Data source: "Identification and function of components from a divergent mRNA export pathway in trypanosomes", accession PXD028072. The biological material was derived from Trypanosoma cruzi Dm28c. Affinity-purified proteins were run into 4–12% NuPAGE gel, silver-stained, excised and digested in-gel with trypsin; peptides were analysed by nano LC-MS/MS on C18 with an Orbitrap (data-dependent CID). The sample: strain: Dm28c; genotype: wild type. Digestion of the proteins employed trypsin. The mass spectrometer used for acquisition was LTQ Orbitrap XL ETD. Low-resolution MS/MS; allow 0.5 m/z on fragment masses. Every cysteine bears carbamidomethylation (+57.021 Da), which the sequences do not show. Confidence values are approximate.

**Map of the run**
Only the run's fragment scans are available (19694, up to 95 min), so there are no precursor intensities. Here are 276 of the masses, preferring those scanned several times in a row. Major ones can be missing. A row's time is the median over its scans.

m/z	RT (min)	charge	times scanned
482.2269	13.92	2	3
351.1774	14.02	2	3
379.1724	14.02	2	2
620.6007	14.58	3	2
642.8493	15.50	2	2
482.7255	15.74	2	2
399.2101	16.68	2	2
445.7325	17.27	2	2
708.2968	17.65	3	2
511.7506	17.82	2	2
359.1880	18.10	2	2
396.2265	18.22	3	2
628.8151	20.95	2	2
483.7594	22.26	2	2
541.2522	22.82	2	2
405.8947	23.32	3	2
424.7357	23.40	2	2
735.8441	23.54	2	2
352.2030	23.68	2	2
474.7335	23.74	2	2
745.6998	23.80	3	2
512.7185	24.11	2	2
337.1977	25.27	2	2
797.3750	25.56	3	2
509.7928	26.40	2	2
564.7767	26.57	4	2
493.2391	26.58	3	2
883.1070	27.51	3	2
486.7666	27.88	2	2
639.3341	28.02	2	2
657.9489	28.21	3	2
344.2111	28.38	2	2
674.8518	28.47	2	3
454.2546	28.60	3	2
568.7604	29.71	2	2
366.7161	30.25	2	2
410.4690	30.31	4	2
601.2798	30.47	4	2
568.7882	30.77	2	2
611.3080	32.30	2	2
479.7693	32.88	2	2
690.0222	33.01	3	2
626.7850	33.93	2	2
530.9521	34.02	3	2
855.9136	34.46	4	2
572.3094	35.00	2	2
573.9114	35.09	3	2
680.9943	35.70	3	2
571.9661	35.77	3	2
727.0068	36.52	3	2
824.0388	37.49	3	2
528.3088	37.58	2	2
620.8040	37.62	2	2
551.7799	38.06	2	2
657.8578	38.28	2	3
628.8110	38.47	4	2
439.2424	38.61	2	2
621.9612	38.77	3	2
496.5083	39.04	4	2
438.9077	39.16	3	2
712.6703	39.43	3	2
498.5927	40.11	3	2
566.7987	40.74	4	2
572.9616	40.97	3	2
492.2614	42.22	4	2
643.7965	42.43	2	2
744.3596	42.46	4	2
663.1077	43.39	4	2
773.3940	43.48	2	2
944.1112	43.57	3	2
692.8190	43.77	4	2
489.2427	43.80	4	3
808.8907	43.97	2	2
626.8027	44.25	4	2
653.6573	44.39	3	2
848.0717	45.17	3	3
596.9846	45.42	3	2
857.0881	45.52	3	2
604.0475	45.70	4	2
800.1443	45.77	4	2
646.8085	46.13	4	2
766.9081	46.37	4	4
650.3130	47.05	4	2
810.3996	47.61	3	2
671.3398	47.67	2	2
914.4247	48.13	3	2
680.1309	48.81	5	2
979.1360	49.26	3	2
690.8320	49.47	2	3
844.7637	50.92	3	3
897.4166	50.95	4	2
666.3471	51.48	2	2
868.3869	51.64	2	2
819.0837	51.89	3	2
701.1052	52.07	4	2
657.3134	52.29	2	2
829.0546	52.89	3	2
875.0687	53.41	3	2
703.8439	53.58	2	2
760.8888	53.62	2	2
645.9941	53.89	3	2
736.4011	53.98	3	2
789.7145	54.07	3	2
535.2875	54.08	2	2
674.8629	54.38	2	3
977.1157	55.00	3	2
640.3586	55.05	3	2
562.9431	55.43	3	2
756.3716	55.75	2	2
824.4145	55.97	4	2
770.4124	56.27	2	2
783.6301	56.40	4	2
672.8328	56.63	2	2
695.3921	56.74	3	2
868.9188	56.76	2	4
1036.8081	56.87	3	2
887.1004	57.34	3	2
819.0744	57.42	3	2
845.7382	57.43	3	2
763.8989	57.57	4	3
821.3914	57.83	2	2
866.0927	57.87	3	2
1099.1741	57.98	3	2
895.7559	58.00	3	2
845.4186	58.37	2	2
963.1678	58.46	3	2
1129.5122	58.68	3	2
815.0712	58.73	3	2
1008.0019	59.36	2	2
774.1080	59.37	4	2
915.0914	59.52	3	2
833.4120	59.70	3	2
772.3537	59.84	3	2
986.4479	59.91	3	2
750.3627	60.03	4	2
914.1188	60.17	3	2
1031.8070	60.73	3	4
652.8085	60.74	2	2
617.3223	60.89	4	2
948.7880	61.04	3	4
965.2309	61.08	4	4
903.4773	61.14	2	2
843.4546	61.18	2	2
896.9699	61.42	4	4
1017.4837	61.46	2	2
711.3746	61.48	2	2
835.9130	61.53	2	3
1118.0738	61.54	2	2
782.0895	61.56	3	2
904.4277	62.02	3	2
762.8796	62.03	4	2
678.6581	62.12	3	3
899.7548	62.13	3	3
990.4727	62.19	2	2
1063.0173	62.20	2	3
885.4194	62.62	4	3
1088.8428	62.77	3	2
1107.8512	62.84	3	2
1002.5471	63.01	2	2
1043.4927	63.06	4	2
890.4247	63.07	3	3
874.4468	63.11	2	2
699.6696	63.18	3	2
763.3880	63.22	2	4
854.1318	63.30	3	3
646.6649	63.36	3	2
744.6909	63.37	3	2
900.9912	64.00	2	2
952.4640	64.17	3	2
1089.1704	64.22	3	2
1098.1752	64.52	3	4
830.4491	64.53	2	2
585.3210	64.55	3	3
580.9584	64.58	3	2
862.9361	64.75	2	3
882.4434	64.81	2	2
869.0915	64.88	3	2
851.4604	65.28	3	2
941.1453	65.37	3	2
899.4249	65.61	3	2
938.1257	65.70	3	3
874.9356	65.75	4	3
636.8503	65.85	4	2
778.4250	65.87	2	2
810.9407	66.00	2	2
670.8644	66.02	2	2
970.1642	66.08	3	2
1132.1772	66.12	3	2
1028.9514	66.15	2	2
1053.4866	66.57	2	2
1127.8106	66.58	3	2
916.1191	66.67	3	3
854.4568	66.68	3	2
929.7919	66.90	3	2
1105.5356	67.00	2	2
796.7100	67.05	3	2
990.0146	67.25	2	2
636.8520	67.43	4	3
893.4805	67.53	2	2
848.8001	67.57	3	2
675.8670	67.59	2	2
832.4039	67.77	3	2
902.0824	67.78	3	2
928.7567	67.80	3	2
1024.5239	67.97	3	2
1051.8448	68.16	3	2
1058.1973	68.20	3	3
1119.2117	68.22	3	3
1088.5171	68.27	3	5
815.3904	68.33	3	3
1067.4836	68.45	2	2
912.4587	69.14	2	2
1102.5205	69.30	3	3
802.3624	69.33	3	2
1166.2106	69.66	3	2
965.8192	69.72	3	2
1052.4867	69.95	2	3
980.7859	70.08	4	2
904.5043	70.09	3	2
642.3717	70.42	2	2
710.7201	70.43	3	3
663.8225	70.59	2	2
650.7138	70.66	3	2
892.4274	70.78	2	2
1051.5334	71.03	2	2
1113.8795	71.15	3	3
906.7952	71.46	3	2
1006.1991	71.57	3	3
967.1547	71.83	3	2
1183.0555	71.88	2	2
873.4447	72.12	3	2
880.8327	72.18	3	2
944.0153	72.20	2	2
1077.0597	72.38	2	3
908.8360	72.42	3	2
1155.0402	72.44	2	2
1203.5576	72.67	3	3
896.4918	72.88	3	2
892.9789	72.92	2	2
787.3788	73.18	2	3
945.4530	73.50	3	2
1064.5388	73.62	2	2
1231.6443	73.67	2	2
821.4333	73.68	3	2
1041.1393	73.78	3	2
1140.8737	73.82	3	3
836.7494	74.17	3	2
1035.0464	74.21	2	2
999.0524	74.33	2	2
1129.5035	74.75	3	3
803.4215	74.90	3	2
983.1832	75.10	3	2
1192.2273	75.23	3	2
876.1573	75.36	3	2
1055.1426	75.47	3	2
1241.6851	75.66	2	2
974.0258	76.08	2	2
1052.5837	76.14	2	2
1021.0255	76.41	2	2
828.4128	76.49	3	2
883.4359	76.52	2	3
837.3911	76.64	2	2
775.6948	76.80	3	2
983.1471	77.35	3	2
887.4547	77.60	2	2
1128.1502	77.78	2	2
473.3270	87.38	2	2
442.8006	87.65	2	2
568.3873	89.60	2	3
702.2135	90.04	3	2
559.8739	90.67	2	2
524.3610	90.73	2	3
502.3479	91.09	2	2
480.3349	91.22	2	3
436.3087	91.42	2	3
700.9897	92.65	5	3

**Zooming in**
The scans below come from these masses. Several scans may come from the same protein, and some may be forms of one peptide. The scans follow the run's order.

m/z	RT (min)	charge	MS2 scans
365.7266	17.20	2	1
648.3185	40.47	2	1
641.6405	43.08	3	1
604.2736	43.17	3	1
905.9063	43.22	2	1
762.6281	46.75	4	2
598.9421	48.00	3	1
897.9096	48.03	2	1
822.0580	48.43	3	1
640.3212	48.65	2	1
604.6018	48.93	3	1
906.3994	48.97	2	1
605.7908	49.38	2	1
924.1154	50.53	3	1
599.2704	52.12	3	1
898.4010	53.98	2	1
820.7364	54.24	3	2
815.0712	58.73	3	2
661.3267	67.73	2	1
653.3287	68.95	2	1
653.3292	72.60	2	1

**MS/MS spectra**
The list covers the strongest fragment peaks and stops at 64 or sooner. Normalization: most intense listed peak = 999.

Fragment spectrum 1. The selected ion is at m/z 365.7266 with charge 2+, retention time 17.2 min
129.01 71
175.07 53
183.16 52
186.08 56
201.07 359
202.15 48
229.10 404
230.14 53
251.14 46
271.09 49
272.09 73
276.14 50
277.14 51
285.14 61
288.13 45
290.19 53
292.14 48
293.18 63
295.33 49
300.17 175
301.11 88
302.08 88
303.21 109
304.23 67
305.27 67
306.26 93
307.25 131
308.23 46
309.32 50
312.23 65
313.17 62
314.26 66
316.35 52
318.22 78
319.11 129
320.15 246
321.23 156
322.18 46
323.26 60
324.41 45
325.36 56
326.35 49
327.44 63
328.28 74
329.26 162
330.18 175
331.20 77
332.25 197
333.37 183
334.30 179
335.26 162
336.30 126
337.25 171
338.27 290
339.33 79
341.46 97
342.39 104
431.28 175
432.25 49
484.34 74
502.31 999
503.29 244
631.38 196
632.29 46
Likeliest peptide: VEAVGKK, tentative
From: Putative Mitochondrial outer membrane protein porin (C4B63_34g297, A0A2V2VBP0), if the peptide is right
Peak assignments: 201.07 -> a2 | 229.10 -> b2 | 272.09 -> a3 | 300.17 -> b3 | 314.26 -> y3-H2O | 332.25 -> y3 | 431.28 -> y4 | 432.25 -> y4 13C | 502.31 -> y5 | 503.29 -> y5 13C | 631.38 -> y6 | 632.29 -> y6 13C

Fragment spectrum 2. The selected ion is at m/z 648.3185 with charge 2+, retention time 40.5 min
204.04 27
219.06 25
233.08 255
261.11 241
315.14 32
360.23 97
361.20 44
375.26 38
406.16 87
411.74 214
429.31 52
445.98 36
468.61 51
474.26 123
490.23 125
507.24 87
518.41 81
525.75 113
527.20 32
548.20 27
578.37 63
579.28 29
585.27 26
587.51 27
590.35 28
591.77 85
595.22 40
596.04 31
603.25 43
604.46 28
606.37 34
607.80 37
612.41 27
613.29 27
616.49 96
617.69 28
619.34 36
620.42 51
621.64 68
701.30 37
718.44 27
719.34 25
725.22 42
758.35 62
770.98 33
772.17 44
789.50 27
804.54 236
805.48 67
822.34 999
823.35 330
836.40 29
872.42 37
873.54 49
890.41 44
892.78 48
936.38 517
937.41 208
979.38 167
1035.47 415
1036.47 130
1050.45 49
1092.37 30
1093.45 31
Likeliest peptide: LFVNPM[+15.9949]ATSDGK, confident
From: Putative Mitochondrial outer membrane protein porin (C4B63_34g297, A0A2V2VBP0)
Peak assignments: 204.04 -> y2 | 233.08 -> a2 | 261.11 -> b2 | 360.23 -> b3 | 406.16 -> y4 | 411.74 -> y8++ | 474.26 -> b4 | 490.23 -> y5-NH3 | 507.24 -> y5 | 518.41 -> y10++ | 578.37 -> y6 | 579.28 -> y6 13C | 591.77 -> y11++ | 701.30 -> b6-NH3 | 718.44 -> b6 | 725.22 -> y7 | 789.50 -> b7 | 822.34 -> y8 | 823.35 -> y8 13C | 872.42 -> b8-H2O | 890.41 -> b8 | 936.38 -> y9 | 937.41 -> y9 13C | 1035.47 -> y10 | 1036.47 -> y10 13C

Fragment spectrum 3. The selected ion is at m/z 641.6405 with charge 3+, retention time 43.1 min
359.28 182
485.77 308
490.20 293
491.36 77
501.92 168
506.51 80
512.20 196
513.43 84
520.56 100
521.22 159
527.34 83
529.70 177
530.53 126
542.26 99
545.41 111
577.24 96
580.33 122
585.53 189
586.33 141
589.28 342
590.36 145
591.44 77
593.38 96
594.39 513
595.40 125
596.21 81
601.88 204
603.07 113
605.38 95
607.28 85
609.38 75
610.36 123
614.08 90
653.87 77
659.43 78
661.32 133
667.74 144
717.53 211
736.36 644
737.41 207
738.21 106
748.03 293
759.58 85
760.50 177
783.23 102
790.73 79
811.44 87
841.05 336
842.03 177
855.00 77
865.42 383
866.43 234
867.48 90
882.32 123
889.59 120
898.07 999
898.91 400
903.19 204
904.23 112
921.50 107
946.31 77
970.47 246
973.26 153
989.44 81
Likeliest peptide: KNGEYELSHEFVMPSR, confident
From: Putative Mitochondrial outer membrane protein porin (C4B63_34g297, A0A2V2VBP0)
Peak assignments: 359.28 -> y3 | 490.20 -> y4 | 491.36 -> y4 13C | 501.92 -> y8++ | 529.70 -> b9++ | 545.41 -> y9++ | 589.28 -> y5 | 590.36 -> y5 13C | 594.39 -> b10++ | 601.88 -> y10++ | 667.74 -> b11++ | 717.53 -> b12++ | 736.36 -> y6 | 737.41 -> y6 13C | 748.03 -> y12++ | 841.05 -> y14++ | 865.42 -> y7 | 866.43 -> y7 13C | 898.07 -> y15++ | 921.50 -> b8

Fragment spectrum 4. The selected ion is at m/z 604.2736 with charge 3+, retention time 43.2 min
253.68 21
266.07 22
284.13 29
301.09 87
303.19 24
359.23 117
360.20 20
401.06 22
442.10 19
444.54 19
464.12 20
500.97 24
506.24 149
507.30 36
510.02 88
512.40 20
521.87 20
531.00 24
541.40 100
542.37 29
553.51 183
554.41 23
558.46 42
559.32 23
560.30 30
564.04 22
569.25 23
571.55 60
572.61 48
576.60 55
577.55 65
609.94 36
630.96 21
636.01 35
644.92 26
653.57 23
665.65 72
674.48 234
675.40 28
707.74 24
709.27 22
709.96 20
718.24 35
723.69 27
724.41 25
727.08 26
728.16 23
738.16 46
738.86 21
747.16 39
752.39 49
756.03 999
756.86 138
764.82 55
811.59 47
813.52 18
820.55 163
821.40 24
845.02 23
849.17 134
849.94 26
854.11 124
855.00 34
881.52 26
Likeliest peptide: NGEYELSHEFVM[+15.9949]PSR, confident
From: Putative Mitochondrial outer membrane protein porin (C4B63_34g297, A0A2V2VBP0)
Peak assignments: 301.09 -> b3 | 359.23 -> y3 | 360.20 -> y3 13C | 464.12 -> b4 | 506.24 -> y4 | 507.30 -> y4 13C | 510.02 -> y8++ | 541.40 -> y13-H2O+++ | 553.51 -> y9++ | 674.48 -> y11++ | 752.39 -> y6 | 756.03 -> y12++ | 820.55 -> y13++ | 849.17 -> y14++ | 881.52 -> y7

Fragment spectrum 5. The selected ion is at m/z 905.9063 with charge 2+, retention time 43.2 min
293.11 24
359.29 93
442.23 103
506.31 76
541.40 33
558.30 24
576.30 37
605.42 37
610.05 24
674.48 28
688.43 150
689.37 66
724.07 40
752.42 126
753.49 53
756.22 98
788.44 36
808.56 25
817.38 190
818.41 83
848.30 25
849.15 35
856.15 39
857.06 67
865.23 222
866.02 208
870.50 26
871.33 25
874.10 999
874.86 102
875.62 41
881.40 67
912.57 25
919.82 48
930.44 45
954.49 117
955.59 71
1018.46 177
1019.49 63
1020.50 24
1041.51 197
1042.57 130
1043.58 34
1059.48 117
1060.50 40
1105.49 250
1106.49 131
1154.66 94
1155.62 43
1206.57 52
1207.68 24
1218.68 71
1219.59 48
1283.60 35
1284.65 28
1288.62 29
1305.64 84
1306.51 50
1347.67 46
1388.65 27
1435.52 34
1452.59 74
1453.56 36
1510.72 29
Same neutral mass as scan 4, at another charge and at about the same time. Recurring here: scan 4's y3, y4, y6, y7, y11++ and y12++.
Likeliest peptide: NGEYELSHEFVM[+15.9949]PSR, confident
From: Putative Mitochondrial outer membrane protein porin (C4B63_34g297, A0A2V2VBP0)
Peak assignments: 359.29 -> y3 | 506.31 -> y4 | 576.30 -> b5-NH3 | 605.42 -> y5 | 674.48 -> y11++ | 688.43 -> b6-H2O | 752.42 -> y6 | 753.49 -> y6 13C | 756.22 -> y12++ | 881.40 -> y7 | 912.57 -> b8-H2O | 930.44 -> b8 | 1018.46 -> y8 | 1019.49 -> y8 13C | 1041.51 -> b9-H2O | 1042.57 -> b9-H2O 13C | 1059.48 -> b9 | 1060.50 -> b9 13C | 1105.49 -> y9 | 1106.49 -> y9 13C | 1206.57 -> b10 | 1207.68 -> b10 13C | 1218.68 -> y10 | 1219.59 -> y10 13C | 1288.62 -> b11-NH3 | 1305.64 -> b11 | 1306.51 -> b11 13C | 1347.67 -> y11 | 1435.52 -> b12-NH3 | 1452.59 -> b12 | 1453.56 -> b12 13C | 1510.72 -> y12

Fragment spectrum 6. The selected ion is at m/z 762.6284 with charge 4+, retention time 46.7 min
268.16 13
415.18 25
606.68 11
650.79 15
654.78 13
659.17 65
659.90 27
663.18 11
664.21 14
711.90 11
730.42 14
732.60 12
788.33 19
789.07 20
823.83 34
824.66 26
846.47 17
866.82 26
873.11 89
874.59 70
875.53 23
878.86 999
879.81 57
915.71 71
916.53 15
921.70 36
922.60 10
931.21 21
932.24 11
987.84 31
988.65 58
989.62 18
Likeliest peptide: ATLEPSTCNVNLTASYLCQGHKVEAVGK, fairly confident
From: Putative Mitochondrial outer membrane protein porin (C4B63_34g297, A0A2V2VBP0)
Peak assignments: 415.18 -> b4 | 659.17 -> y18+++ | 823.83 -> y15++ | 874.59 -> y16++ | 878.86 -> y24+++ | 931.21 -> y17++

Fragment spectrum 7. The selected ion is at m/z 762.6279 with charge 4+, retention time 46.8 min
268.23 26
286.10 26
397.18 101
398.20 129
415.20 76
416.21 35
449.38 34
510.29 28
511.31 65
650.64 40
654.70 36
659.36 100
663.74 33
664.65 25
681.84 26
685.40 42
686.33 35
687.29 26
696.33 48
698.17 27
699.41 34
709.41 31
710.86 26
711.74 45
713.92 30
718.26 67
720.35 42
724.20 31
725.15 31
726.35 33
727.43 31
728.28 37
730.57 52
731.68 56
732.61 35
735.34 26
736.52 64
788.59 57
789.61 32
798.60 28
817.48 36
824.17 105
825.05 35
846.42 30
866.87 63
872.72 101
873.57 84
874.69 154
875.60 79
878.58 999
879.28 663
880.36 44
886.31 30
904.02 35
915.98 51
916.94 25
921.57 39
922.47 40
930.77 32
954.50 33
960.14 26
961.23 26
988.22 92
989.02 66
The same precursor as scan 6 and at about the same time. Shared peaks include that scan's b4, y15++, y16++, y18+++ and y24+++.
Likeliest peptide: ATLEPSTCNVNLTASYLCQGHKVEAVGK, fairly confident
From: Putative Mitochondrial outer membrane protein porin (C4B63_34g297, A0A2V2VBP0)
Peak assignments: 397.18 -> b4-H2O | 398.20 -> b4-NH3 | 415.20 -> b4 | 659.36 -> y18+++ | 730.57 -> y7 | 824.17 -> y15++ | 874.69 -> y16++ | 878.58 -> y24+++ | 988.22 -> y18++

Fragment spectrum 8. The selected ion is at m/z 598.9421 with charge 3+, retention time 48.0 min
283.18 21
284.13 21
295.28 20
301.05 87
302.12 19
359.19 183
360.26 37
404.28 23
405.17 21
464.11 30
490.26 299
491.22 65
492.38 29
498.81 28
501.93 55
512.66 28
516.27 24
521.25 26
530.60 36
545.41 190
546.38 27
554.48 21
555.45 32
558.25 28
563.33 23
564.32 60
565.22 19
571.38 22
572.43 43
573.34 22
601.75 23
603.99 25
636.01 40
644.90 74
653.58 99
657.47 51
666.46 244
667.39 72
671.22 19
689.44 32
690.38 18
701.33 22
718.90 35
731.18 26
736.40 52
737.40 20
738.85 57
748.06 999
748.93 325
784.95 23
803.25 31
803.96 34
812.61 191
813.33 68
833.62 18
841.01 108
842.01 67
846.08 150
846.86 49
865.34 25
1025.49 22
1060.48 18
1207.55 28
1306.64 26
Compared with scan 5, this peptide measures about 15.99 Da lighter. The peaks in common include scan 5's y3. Moved by the same mass, divided by the ion's charge: that scan's y4 to 490.26, y6 to 736.40, y7 to 865.34, y11++ to 666.46, y12++ to 748.06.
Likeliest peptide: NGEYELSHEFVMPSR, confident
From: Putative Mitochondrial outer membrane protein porin (C4B63_34g297, A0A2V2VBP0)
Peak assignments: 283.18 -> b3-H2O | 301.05 -> b3 | 359.19 -> y3 | 360.26 -> y3 13C | 464.11 -> b4 | 490.26 -> y4 | 491.22 -> y4 13C | 501.93 -> y8++ | 545.41 -> y9++ | 571.38 -> y5-H2O | 601.75 -> y10++ | 603.99 -> b10++ | 653.58 -> b11++ | 666.46 -> y11++ | 718.90 -> b12++ | 736.40 -> y6 | 737.40 -> y6 13C | 748.06 -> y12++ | 812.61 -> y13++ | 841.01 -> y14++ | 865.34 -> y7

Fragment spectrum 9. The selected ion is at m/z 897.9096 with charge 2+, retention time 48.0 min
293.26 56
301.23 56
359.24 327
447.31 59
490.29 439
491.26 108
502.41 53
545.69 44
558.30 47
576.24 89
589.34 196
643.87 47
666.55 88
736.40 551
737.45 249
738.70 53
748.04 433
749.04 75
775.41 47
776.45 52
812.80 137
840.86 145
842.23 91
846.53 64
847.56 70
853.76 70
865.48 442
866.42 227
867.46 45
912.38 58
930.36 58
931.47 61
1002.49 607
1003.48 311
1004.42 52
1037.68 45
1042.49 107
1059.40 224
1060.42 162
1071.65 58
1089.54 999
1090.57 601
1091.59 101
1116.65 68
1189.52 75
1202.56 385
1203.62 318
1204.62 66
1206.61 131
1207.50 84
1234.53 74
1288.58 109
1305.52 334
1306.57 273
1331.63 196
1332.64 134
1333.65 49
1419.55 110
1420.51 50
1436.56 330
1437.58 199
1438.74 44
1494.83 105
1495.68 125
Same neutral mass as scan 8, at another charge and at about the same time. Shared peaks include that scan's y3, y4, y6, y7, y11++, y12++, y13++ and y14++.
Likeliest peptide: NGEYELSHEFVMPSR, confident
From: Putative Mitochondrial outer membrane protein porin (C4B63_34g297, A0A2V2VBP0)
Peak assignments: 301.23 -> b3 | 359.24 -> y3 | 447.31 -> b4-NH3 | 490.29 -> y4 | 491.26 -> y4 13C | 576.24 -> b5-NH3 | 589.34 -> y5 | 666.55 -> y11++ | 736.40 -> y6 | 737.45 -> y6 13C | 748.04 -> y12++ | 775.41 -> b7-H2O | 776.45 -> b7-NH3 | 812.80 -> y13++ | 840.86 -> y14++ | 847.56 -> y7-H2O | 865.48 -> y7 | 866.42 -> y7 13C | 912.38 -> b8-H2O | 930.36 -> b8 | 1002.49 -> y8 | 1003.48 -> y8 13C | 1042.49 -> b9-NH3 | 1059.40 -> b9 | 1060.42 -> b9 13C | 1071.65 -> y9-H2O | 1089.54 -> y9 | 1090.57 -> y9 13C | 1189.52 -> b10-NH3 | 1202.56 -> y10 | 1203.62 -> y10 13C | 1206.61 -> b10 | 1207.50 -> b10 13C | 1288.58 -> b11-NH3 | 1305.52 -> b11 | 1306.57 -> b11 13C | 1331.63 -> y11 | 1332.64 -> y11 13C | 1419.55 -> b12-NH3 | 1420.51 -> b12-NH3 13C | 1436.56 -> b12 | 1437.58 -> b12 13C | 1494.83 -> y12

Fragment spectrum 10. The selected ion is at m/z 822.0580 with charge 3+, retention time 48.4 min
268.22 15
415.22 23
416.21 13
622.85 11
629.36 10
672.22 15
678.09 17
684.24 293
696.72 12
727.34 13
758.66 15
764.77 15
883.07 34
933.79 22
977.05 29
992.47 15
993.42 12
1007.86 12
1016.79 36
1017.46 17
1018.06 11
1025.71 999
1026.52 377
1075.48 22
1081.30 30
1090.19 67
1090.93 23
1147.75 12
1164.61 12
Likeliest peptide: ATLEPSTCNVNLTASYLCQGHK, fairly confident
From: Putative Mitochondrial outer membrane protein porin (C4B63_34g297, A0A2V2VBP0)
Peak assignments: 415.22 -> b4 | 684.24 -> y18+++ | 883.07 -> y15++ | 933.79 -> y16++ | 977.05 -> y17++ | 1025.71 -> y18++ | 1090.19 -> y19++ | 1090.93 -> b20++

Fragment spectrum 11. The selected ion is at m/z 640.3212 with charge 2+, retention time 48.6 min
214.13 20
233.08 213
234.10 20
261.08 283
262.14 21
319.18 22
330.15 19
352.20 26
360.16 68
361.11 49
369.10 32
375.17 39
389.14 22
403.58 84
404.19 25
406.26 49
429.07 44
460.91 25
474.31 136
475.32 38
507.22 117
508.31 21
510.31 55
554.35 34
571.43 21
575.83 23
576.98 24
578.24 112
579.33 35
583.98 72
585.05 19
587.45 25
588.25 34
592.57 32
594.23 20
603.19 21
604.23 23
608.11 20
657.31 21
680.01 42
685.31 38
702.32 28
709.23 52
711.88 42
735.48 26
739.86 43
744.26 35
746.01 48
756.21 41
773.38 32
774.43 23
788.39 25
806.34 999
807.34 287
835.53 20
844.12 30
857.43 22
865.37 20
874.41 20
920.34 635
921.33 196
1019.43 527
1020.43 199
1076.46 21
Against scan 2, this peptide measures about 15.99 Da lighter. The peaks in common include scan 2's b2, b3, b4, y4, y5 and y6. Shifted by that mass: scan 2's b6 to 702.32, b7 to 773.38, b8 to 874.41, y7 to 709.23, y8 to 806.34.
Likeliest peptide: LFVNPMATSDGK, confident
From: Putative Mitochondrial outer membrane protein porin (C4B63_34g297, A0A2V2VBP0)
Peak assignments: 233.08 -> a2 | 261.08 -> b2 | 319.18 -> y3 | 360.16 -> b3 | 389.14 -> y4-NH3 | 403.58 -> y8++ | 406.26 -> y4 | 474.31 -> b4 | 475.32 -> b4 13C | 507.22 -> y5 | 508.31 -> y5 13C | 554.35 -> b5-NH3 | 571.43 -> b5 | 578.24 -> y6 | 579.33 -> y6 13C | 685.31 -> b6-NH3 | 702.32 -> b6 | 709.23 -> y7 | 773.38 -> b7 | 788.39 -> y8-H2O | 806.34 -> y8 | 807.34 -> y8 13C | 857.43 -> b8-NH3 | 874.41 -> b8 | 920.34 -> y9 | 921.33 -> y9 13C | 1019.43 -> y10 | 1020.43 -> y10 13C | 1076.46 -> b10

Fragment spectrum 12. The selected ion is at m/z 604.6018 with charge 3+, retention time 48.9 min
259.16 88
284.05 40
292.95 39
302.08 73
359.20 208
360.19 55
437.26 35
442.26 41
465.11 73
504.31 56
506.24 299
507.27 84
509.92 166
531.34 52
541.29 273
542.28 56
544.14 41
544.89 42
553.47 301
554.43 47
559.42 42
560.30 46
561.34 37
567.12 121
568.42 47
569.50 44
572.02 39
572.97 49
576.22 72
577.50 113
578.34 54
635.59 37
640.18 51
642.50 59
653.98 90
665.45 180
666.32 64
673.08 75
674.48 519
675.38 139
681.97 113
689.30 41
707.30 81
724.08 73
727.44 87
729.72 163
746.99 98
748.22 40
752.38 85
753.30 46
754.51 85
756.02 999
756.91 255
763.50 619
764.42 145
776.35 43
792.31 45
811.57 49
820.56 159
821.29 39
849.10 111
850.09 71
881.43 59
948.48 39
Compared with scan 4, the neutral mass is about 0.98 Da heavier. Recurring here: that scan's y6, y7, y8++, y9++, y11++, y12++, y13++ and y14++.
Likeliest peptide: N[+0.9840]GEYELSHEFVM[+15.9949]PSR, confident
From: Putative Mitochondrial outer membrane protein porin (C4B63_34g297, A0A2V2VBP0)
Peak assignments: 284.05 -> b3-H2O | 302.08 -> b3 | 359.20 -> y3 | 360.19 -> y3 13C | 465.11 -> b4 | 506.24 -> y4 | 507.27 -> y4 13C | 509.92 -> y8++ | 553.47 -> y9++ | 576.22 -> b5-H2O | 653.98 -> b11++ | 665.45 -> y11-H2O++ | 674.48 -> y11++ | 689.30 -> b6-H2O | 707.30 -> b6 | 727.44 -> b12++ | 746.99 -> y12-H2O++ | 752.38 -> y6 | 753.30 -> y6 13C | 756.02 -> y12++ | 820.56 -> y13++ | 849.10 -> y14++ | 881.43 -> y7

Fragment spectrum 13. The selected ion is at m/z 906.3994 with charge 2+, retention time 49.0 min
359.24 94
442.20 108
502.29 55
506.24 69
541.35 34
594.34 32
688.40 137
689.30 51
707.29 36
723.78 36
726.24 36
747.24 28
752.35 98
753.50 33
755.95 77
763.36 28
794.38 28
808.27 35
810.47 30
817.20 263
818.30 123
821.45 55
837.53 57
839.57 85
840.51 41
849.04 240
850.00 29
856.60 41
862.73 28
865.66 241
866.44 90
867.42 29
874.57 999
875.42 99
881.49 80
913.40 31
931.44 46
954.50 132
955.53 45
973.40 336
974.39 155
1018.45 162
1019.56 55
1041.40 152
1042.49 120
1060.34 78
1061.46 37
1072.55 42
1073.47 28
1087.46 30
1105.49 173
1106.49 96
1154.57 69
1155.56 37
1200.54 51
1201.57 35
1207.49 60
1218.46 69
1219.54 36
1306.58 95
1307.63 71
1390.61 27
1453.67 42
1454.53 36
Same neutral mass as scan 12, at another charge and at about the same time. Shared peaks include scan 12's b6, y3, y4, y6, y7, y12++ and y14++.
Likeliest peptide: N[+0.9840]GEYELSHEFVM[+15.9949]PSR, confident
From: Putative Mitochondrial outer membrane protein porin (C4B63_34g297, A0A2V2VBP0)
Peak assignments: 359.24 -> y3 | 506.24 -> y4 | 594.34 -> b5 | 707.29 -> b6 | 752.35 -> y6 | 753.50 -> y6 13C | 755.95 -> y12++ | 794.38 -> b7 | 849.04 -> y14++ | 881.49 -> y7 | 913.40 -> b8-H2O | 931.44 -> b8 | 1018.45 -> y8 | 1019.56 -> y8 13C | 1060.34 -> b9 | 1061.46 -> b9 13C | 1087.46 -> y9-H2O | 1105.49 -> y9 | 1106.49 -> y9 13C | 1200.54 -> y10-H2O | 1207.49 -> b10 | 1306.58 -> b11 | 1307.63 -> b11 13C | 1453.67 -> b12 | 1454.53 -> b12 13C

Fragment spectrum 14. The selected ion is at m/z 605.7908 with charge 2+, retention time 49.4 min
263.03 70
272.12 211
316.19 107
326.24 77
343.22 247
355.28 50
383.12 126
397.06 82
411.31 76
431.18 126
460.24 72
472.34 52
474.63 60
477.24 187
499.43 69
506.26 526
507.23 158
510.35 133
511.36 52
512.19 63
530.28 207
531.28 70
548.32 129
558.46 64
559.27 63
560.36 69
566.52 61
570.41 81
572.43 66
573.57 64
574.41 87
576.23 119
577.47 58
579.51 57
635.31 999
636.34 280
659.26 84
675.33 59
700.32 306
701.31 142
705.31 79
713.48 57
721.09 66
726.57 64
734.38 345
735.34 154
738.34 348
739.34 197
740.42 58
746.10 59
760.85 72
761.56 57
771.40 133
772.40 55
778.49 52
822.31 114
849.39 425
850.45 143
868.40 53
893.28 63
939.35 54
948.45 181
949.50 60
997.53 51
Likeliest peptide: FS[+27.9949]VDVEYAPR, leaning; or [+27.9949]-FSVDVEYAPR, doubtful
From: Putative Mitochondrial outer membrane protein porin (C4B63_34g297, A0A2V2VBP0)
Peak assignments, assuming the first: 263.03 -> b2 | 272.12 -> y2 | 326.24 -> y3-NH3 | 343.22 -> y3 | 477.24 -> b4 | 506.26 -> y4 | 507.23 -> y4 13C | 576.23 -> b5 | 635.31 -> y5 | 636.34 -> y5 13C | 705.31 -> b6 | 734.38 -> y6 | 735.34 -> y6 13C | 849.39 -> y7 | 850.45 -> y7 13C | 868.40 -> b7 | 939.35 -> b8 | 948.45 -> y8 | 949.50 -> y8 13C

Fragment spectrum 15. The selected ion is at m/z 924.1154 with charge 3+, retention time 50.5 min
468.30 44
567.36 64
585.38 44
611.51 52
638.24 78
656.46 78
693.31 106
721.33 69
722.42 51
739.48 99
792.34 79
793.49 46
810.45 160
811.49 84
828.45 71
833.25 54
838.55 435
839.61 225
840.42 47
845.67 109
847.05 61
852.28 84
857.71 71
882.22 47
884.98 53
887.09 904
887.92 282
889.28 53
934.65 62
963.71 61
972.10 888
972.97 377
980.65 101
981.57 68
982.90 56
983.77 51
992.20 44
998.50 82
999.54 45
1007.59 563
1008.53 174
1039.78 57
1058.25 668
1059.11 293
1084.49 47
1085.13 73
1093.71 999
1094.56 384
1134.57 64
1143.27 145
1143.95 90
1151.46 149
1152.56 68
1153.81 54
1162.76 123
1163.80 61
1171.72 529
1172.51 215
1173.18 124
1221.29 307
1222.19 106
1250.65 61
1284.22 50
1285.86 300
Likeliest peptide: TVEVGVATAVAPHCQVGCGALCTLDGK, confident
From: Putative Mitochondrial outer membrane protein porin (C4B63_34g297, A0A2V2VBP0)
Peak assignments: 585.38 -> b6 | 656.46 -> b7 | 693.31 -> y6 | 739.48 -> b8-H2O | 810.45 -> b16++ or b9-H2O | 828.45 -> b9 | 838.55 -> y15++ | 887.09 -> y16++ | 934.65 -> y9 | 972.10 -> y18++ | 980.65 -> b11-H2O | 981.57 -> b11-H2O 13C | 982.90 -> b20++ | 998.50 -> b11 | 999.54 -> b11 13C | 1007.59 -> y19++ | 1039.78 -> b21++ | 1058.25 -> y20++ | 1093.71 -> y21++ | 1143.27 -> y22++ | 1151.46 -> y11 | 1152.56 -> y11 13C | 1162.76 -> y23-H2O++ | 1171.72 -> y23++ | 1221.29 -> y24++ | 1250.65 -> y12 | 1284.22 -> b25++ | 1285.86 -> y25++

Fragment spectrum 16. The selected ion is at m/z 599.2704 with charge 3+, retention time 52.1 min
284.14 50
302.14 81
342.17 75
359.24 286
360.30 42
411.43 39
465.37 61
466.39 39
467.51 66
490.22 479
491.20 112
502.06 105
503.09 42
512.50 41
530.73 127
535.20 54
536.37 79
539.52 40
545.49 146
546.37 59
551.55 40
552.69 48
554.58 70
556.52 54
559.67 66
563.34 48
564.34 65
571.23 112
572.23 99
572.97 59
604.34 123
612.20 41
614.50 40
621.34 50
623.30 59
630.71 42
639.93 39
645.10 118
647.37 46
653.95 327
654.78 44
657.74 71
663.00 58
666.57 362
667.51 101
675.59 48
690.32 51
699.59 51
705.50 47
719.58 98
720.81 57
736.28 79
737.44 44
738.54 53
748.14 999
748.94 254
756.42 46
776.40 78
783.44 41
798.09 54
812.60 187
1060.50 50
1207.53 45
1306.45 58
Compared with scan 9, the neutral mass is about 0.98 Da heavier. Recurring here: scan 9's y3, y4, y6, y11++, y12++ and y13++.
Likeliest peptide: N[+0.9840]GEYELSHEFVMPSR, fairly confident
From: Putative Mitochondrial outer membrane protein porin (C4B63_34g297, A0A2V2VBP0)
Peak assignments: 284.14 -> b3-H2O | 302.14 -> b3 | 342.17 -> y3-NH3 | 359.24 -> y3 | 360.30 -> y3 13C | 490.22 -> y4 | 491.20 -> y4 13C | 502.06 -> y8++ | 530.73 -> b9++ | 545.49 -> y9++ | 571.23 -> y5-H2O | 604.34 -> b10++ | 653.95 -> b11++ | 666.57 -> y11++ | 690.32 -> b6-NH3 | 719.58 -> b12++ | 736.28 -> y6 | 737.44 -> y6 13C | 748.14 -> y12++ | 812.60 -> y13++ | 1060.50 -> b9 | 1207.53 -> b10 | 1306.45 -> b11

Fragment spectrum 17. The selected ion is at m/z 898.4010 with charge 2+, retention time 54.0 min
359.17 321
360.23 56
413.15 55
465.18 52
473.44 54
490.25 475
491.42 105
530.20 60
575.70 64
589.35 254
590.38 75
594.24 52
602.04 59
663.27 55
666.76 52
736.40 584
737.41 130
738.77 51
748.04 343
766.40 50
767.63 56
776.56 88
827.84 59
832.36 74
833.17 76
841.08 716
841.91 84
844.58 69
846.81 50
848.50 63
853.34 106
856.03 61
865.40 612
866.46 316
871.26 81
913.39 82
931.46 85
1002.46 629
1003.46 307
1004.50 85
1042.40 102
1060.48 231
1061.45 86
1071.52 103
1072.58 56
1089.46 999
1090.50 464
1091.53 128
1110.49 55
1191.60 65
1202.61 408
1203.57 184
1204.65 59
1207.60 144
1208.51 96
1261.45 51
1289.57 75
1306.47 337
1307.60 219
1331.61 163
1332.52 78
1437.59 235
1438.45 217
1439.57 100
Same neutral mass as scan 16, at another charge, but 2 min later. Recurring here: that scan's b9, b10, b11, y3, y4, y6 and y12++.
Likeliest peptide: N[+0.9840]GEYELSHEFVMPSR, confident
From: Putative Mitochondrial outer membrane protein porin (C4B63_34g297, A0A2V2VBP0)
Peak assignments: 359.17 -> y3 | 360.23 -> y3 13C | 465.18 -> b4 | 490.25 -> y4 | 491.42 -> y4 13C | 589.35 -> y5 | 590.38 -> y5 13C | 594.24 -> b5 | 602.04 -> y10++ | 736.40 -> y6 | 737.41 -> y6 13C | 748.04 -> y12++ | 766.40 -> a7 | 841.08 -> y14++ | 848.50 -> y7-NH3 | 865.40 -> y7 | 866.46 -> y7 13C | 913.39 -> b8-H2O | 931.46 -> b8 | 1002.46 -> y8 | 1003.46 -> y8 13C | 1042.40 -> b9-H2O | 1060.48 -> b9 | 1061.45 -> b9 13C | 1071.52 -> y9-H2O | 1072.58 -> y9-H2O 13C | 1089.46 -> y9 | 1090.50 -> y9 13C | 1202.61 -> y10 | 1203.57 -> y10 13C | 1207.60 -> b10 | 1208.51 -> b10 13C | 1289.57 -> b11-NH3 | 1306.47 -> b11 | 1307.60 -> b11 13C | 1331.61 -> y11 | 1332.52 -> y11 13C | 1437.59 -> b12 | 1438.45 -> b12 13C

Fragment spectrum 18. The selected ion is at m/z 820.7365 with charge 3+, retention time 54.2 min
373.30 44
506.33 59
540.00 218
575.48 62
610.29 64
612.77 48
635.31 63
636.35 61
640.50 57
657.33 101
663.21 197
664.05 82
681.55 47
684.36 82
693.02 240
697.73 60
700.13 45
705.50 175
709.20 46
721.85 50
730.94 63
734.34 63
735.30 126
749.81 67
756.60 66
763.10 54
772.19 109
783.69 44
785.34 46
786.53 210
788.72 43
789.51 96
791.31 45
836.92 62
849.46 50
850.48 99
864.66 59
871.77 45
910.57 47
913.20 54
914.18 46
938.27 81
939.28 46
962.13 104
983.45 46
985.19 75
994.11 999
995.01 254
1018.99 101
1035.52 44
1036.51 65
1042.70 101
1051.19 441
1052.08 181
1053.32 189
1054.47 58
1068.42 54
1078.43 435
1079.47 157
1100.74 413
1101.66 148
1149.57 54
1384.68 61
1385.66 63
Likeliest peptide: LFVNPM[+15.9949]ATSDGKFSVDVEYAPR at M+1, fairly confident
From: Putative Mitochondrial outer membrane protein porin (C4B63_34g297, A0A2V2VBP0)
Peak assignments: 506.33 -> y4 | 635.31 -> y5 | 684.36 -> y12++ | 734.34 -> y6 | 756.60 -> b14++ | 785.34 -> y14++ | 789.51 -> b7 | 849.46 -> y7 | 913.20 -> b17++ | 1035.52 -> y9 | 1149.57 -> b11

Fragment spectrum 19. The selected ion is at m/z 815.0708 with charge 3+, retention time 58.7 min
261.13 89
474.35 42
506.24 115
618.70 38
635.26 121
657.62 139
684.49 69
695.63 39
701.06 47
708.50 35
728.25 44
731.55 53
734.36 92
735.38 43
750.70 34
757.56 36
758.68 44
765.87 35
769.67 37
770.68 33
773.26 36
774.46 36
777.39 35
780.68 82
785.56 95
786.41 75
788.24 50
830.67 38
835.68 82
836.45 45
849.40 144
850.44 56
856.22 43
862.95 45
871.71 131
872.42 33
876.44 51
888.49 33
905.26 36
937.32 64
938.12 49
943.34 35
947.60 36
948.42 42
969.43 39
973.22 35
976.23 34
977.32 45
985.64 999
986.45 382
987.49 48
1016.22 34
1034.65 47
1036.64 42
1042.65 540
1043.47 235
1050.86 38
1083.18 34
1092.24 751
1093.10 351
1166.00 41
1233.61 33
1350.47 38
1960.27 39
Compared with scan 11, the neutral mass is about 1163.56 Da heavier. Recurring here: scan 11's b2, b4 and b7. Shifted by that mass, divided by the ion's charge: that scan's y8++ to 985.64 (y18++ here).
Likeliest peptide: LFVNPMATSDGKFSVDVEYAPR, confident
From: Putative Mitochondrial outer membrane protein porin (C4B63_34g297, A0A2V2VBP0)
Peak assignments: 261.13 -> b2 | 474.35 -> b4 | 506.24 -> y4 | 635.26 -> y5 | 657.62 -> y18+++ | 684.49 -> y12++ | 734.36 -> y6 | 735.38 -> y6 13C | 773.26 -> b7 | 785.56 -> y14++ | 835.68 -> y15++ | 849.40 -> y7 | 850.44 -> y7 13C | 871.71 -> y16++ | 948.42 -> y8 | 969.43 -> b18++ | 985.64 -> y18++ | 1042.65 -> y19++ | 1083.18 -> y20-H2O++ | 1092.24 -> y20++ | 1166.00 -> y21++

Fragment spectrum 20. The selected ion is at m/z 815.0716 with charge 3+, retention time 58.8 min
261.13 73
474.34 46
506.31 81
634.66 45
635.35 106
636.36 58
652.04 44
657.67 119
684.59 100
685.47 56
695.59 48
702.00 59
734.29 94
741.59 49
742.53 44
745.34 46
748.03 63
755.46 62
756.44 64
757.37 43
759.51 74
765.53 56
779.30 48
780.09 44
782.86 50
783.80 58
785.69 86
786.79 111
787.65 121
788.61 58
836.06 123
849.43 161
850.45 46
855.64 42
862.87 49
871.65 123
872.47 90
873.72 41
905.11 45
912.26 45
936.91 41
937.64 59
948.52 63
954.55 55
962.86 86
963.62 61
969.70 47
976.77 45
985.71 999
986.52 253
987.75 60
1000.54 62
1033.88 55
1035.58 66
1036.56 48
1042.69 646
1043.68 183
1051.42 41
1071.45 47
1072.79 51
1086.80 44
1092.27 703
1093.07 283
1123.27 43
Same precursor as scan 19 and at about the same time. The peaks in common include scan 19's y12++, y14++, y15++, y16++, y18++, y18+++, y19++ and y20++.
Likeliest peptide: LFVNPMATSDGKFSVDVEYAPR, confident
From: Putative Mitochondrial outer membrane protein porin (C4B63_34g297, A0A2V2VBP0)
Peak assignments: 261.13 -> b2 | 474.34 -> b4 | 506.31 -> y4 | 635.35 -> y5 | 636.36 -> y5 13C | 657.67 -> y18+++ | 684.59 -> y12++ | 734.29 -> y6 | 755.46 -> b7-H2O | 756.44 -> b7-NH3 | 785.69 -> y14++ | 836.06 -> y15++ | 849.43 -> y7 | 850.45 -> y7 13C | 855.64 -> b16++ | 871.65 -> y16++ | 905.11 -> b17++ | 948.52 -> y8 | 969.70 -> b18++ | 985.71 -> y18++ | 1035.58 -> y9 | 1036.56 -> y9 13C | 1042.69 -> y19++ | 1092.27 -> y20++

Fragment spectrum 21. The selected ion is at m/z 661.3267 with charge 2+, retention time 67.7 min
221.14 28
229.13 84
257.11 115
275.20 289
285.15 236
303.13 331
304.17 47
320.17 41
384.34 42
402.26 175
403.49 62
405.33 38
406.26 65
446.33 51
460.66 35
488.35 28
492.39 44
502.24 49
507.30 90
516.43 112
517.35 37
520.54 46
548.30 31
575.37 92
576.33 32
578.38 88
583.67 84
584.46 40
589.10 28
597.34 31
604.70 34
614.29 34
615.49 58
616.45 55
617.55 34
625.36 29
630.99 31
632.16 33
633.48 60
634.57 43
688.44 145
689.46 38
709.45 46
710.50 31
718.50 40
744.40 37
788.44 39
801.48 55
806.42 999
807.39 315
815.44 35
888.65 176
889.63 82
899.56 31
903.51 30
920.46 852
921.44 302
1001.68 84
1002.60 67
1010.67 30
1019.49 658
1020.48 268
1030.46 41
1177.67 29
Relative to scan 11, the neutral mass is about 42.01 Da heavier. Recurring here: scan 11's y4, y5, y6, y7, y8, y9 and y10. Shifted by that mass: scan 11's b2 to 303.13, b3 to 402.26, b4 to 516.43, b6 to 744.40, b7 to 815.44.
Likeliest peptide: [+42.0106]-LFVNPMATSDGK, leaning
From: Putative Mitochondrial outer membrane protein porin (C4B63_34g297, A0A2V2VBP0), if the peptide is right
Peak assignments: 275.20 -> a2 | 285.15 -> b2-H2O | 303.13 -> b2 | 384.34 -> b3-H2O | 402.26 -> b3 | 406.26 -> y4 | 488.35 -> a4 | 507.30 -> y5 | 516.43 -> b4 | 517.35 -> b4 13C | 578.38 -> y6 | 583.67 -> y11++ | 709.45 -> y7 | 744.40 -> b6 | 788.44 -> y8-H2O | 806.42 -> y8 | 807.39 -> y8 13C | 815.44 -> b7 | 899.56 -> b8-NH3 | 903.51 -> y9-NH3 | 920.46 -> y9 | 921.44 -> y9 13C | 1019.49 -> y10 | 1020.48 -> y10 13C

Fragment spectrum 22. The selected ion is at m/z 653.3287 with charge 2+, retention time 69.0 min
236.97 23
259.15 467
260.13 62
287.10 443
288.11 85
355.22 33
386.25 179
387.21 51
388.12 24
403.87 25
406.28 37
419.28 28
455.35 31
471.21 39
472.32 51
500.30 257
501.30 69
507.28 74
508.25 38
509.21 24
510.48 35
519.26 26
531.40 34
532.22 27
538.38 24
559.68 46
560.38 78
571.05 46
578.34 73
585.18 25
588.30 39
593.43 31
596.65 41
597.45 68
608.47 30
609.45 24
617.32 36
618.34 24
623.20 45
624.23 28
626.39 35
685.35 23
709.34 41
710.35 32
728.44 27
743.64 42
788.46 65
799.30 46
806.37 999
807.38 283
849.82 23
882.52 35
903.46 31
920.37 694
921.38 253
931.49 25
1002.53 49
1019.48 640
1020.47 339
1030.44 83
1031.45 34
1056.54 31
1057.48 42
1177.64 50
Relative to scan 11, this peptide measures about 26.02 Da heavier. Recurring here: that scan's y4, y5, y6, y7, y8, y9 and y10. Moved by the same mass: scan 11's b2 to 287.10, b3 to 386.25, b4 to 500.30, b5 to 597.45, b6 to 728.44.
Likeliest peptide: [+26.0157]-LFVNPMATSDGK, leaning
From: Putative Mitochondrial outer membrane protein porin (C4B63_34g297, A0A2V2VBP0), if the peptide is right
Peak assignments: 259.15 -> a2 | 287.10 -> b2 | 355.22 -> y7++ | 386.25 -> b3 | 387.21 -> b3 13C | 406.28 -> y4 | 472.32 -> a4 | 500.30 -> b4 | 501.30 -> b4 13C | 507.28 -> y5 | 578.34 -> y6 | 597.45 -> b5 | 709.34 -> y7 | 728.44 -> b6 | 788.46 -> y8-H2O | 806.37 -> y8 | 807.38 -> y8 13C | 882.52 -> b8-H2O | 903.46 -> y9-NH3 | 920.37 -> y9 | 921.38 -> y9 13C | 1002.53 -> y10-NH3 | 1019.48 -> y10 | 1020.47 -> y10 13C

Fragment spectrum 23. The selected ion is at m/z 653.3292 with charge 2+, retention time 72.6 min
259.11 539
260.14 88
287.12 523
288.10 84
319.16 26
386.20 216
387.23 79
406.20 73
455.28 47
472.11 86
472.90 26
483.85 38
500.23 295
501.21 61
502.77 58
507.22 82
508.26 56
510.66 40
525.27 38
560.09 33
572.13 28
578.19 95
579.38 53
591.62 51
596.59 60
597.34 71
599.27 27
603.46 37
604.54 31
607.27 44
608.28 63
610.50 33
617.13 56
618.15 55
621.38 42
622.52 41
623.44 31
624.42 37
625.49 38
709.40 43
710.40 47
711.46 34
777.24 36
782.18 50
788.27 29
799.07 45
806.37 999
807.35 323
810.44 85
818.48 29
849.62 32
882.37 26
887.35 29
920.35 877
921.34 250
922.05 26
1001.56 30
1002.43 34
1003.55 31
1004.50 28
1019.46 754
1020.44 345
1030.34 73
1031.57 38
Compared with scan 11, the neutral mass is about 26.02 Da heavier. Shared peaks include that scan's y3, y4, y5, y6, y8, y9 and y10. Shifted by that mass: scan 11's b2 to 287.12, b3 to 386.20, b4 to 500.23, b5 to 597.34.
Likeliest peptide: [+26.0157]-LFVNPMATSDGK, leaning
From: Putative Mitochondrial outer membrane protein porin (C4B63_34g297, A0A2V2VBP0), if the peptide is right
Peak assignments: 259.11 -> a2 | 287.12 -> b2 | 319.16 -> y3 | 386.20 -> b3 | 387.23 -> b3 13C | 406.20 -> y4 | 500.23 -> b4 | 501.21 -> b4 13C | 507.22 -> y5 | 578.19 -> y6 | 597.34 -> b5 | 710.40 -> b6-H2O | 788.27 -> y8-H2O | 806.37 -> y8 | 807.35 -> y8 13C | 882.37 -> b8-H2O | 920.35 -> y9 | 921.34 -> y9 13C | 1002.43 -> y10-NH3 | 1019.46 -> y10 | 1020.44 -> y10 13C

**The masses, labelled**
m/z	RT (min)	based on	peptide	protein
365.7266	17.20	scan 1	VEAVGKK (uncertain)	Putative Mitochondrial outer membrane protein porin (A0A2V2VBP0), if the peptide is right
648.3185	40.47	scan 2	LFVNPM[+15.9949]ATSDGK	Putative Mitochondrial outer membrane protein porin (A0A2V2VBP0)
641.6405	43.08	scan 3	KNGEYELSHEFVMPSR	Putative Mitochondrial outer membrane protein porin (A0A2V2VBP0)
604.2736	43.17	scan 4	NGEYELSHEFVM[+15.9949]PSR	Putative Mitochondrial outer membrane protein porin (A0A2V2VBP0)
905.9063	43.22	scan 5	NGEYELSHEFVM[+15.9949]PSR	Putative Mitochondrial outer membrane protein porin (A0A2V2VBP0)
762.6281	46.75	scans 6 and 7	ATLEPSTCNVNLTASYLCQGHKVEAVGK	Putative Mitochondrial outer membrane protein porin (A0A2V2VBP0)
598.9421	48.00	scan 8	NGEYELSHEFVMPSR	Putative Mitochondrial outer membrane protein porin (A0A2V2VBP0)
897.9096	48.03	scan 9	NGEYELSHEFVMPSR	Putative Mitochondrial outer membrane protein porin (A0A2V2VBP0)
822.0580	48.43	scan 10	ATLEPSTCNVNLTASYLCQGHK	Putative Mitochondrial outer membrane protein porin (A0A2V2VBP0)
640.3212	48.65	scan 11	LFVNPMATSDGK	Putative Mitochondrial outer membrane protein porin (A0A2V2VBP0)
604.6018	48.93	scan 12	N[+0.9840]GEYELSHEFVM[+15.9949]PSR	Putative Mitochondrial outer membrane protein porin (A0A2V2VBP0)
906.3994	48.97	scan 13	N[+0.9840]GEYELSHEFVM[+15.9949]PSR	Putative Mitochondrial outer membrane protein porin (A0A2V2VBP0)
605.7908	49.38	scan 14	FS[+27.9949]VDVEYAPR (site uncertain)	Putative Mitochondrial outer membrane protein porin (A0A2V2VBP0)
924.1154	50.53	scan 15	TVEVGVATAVAPHCQVGCGALCTLDGK	Putative Mitochondrial outer membrane protein porin (A0A2V2VBP0)
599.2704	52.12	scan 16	N[+0.9840]GEYELSHEFVMPSR	Putative Mitochondrial outer membrane protein porin (A0A2V2VBP0)
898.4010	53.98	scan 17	N[+0.9840]GEYELSHEFVMPSR	Putative Mitochondrial outer membrane protein porin (A0A2V2VBP0)
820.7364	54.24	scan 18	LFVNPM[+15.9949]ATSDGKFSVDVEYAPR at M+1	Putative Mitochondrial outer membrane protein porin (A0A2V2VBP0)
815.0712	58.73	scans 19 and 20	LFVNPMATSDGKFSVDVEYAPR	Putative Mitochondrial outer membrane protein porin (A0A2V2VBP0)
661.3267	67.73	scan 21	[+42.0106]-LFVNPMATSDGK (uncertain)	Putative Mitochondrial outer membrane protein porin (A0A2V2VBP0), if the peptide is right
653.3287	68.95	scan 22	[+26.0157]-LFVNPMATSDGK (uncertain)	Putative Mitochondrial outer membrane protein porin (A0A2V2VBP0), if the peptide is right
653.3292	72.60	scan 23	[+26.0157]-LFVNPMATSDGK (uncertain)	Putative Mitochondrial outer membrane protein porin (A0A2V2VBP0), if the peptide is right

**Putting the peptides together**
- Scans 2, 3, 4, 5, 6, 7, 8, 9, 10, 11, 12, 13, 14, 15, 16, 17, 18, 19 and 20: 8 peptides of Putative Mitochondrial outer membrane protein porin (C4B63_34g297, A0A2V2VBP0). These scans cover residues 48-69, 76-119 and 130-156 of its 272 residues. Scans 1, 21, 22 and 23 may belong here too.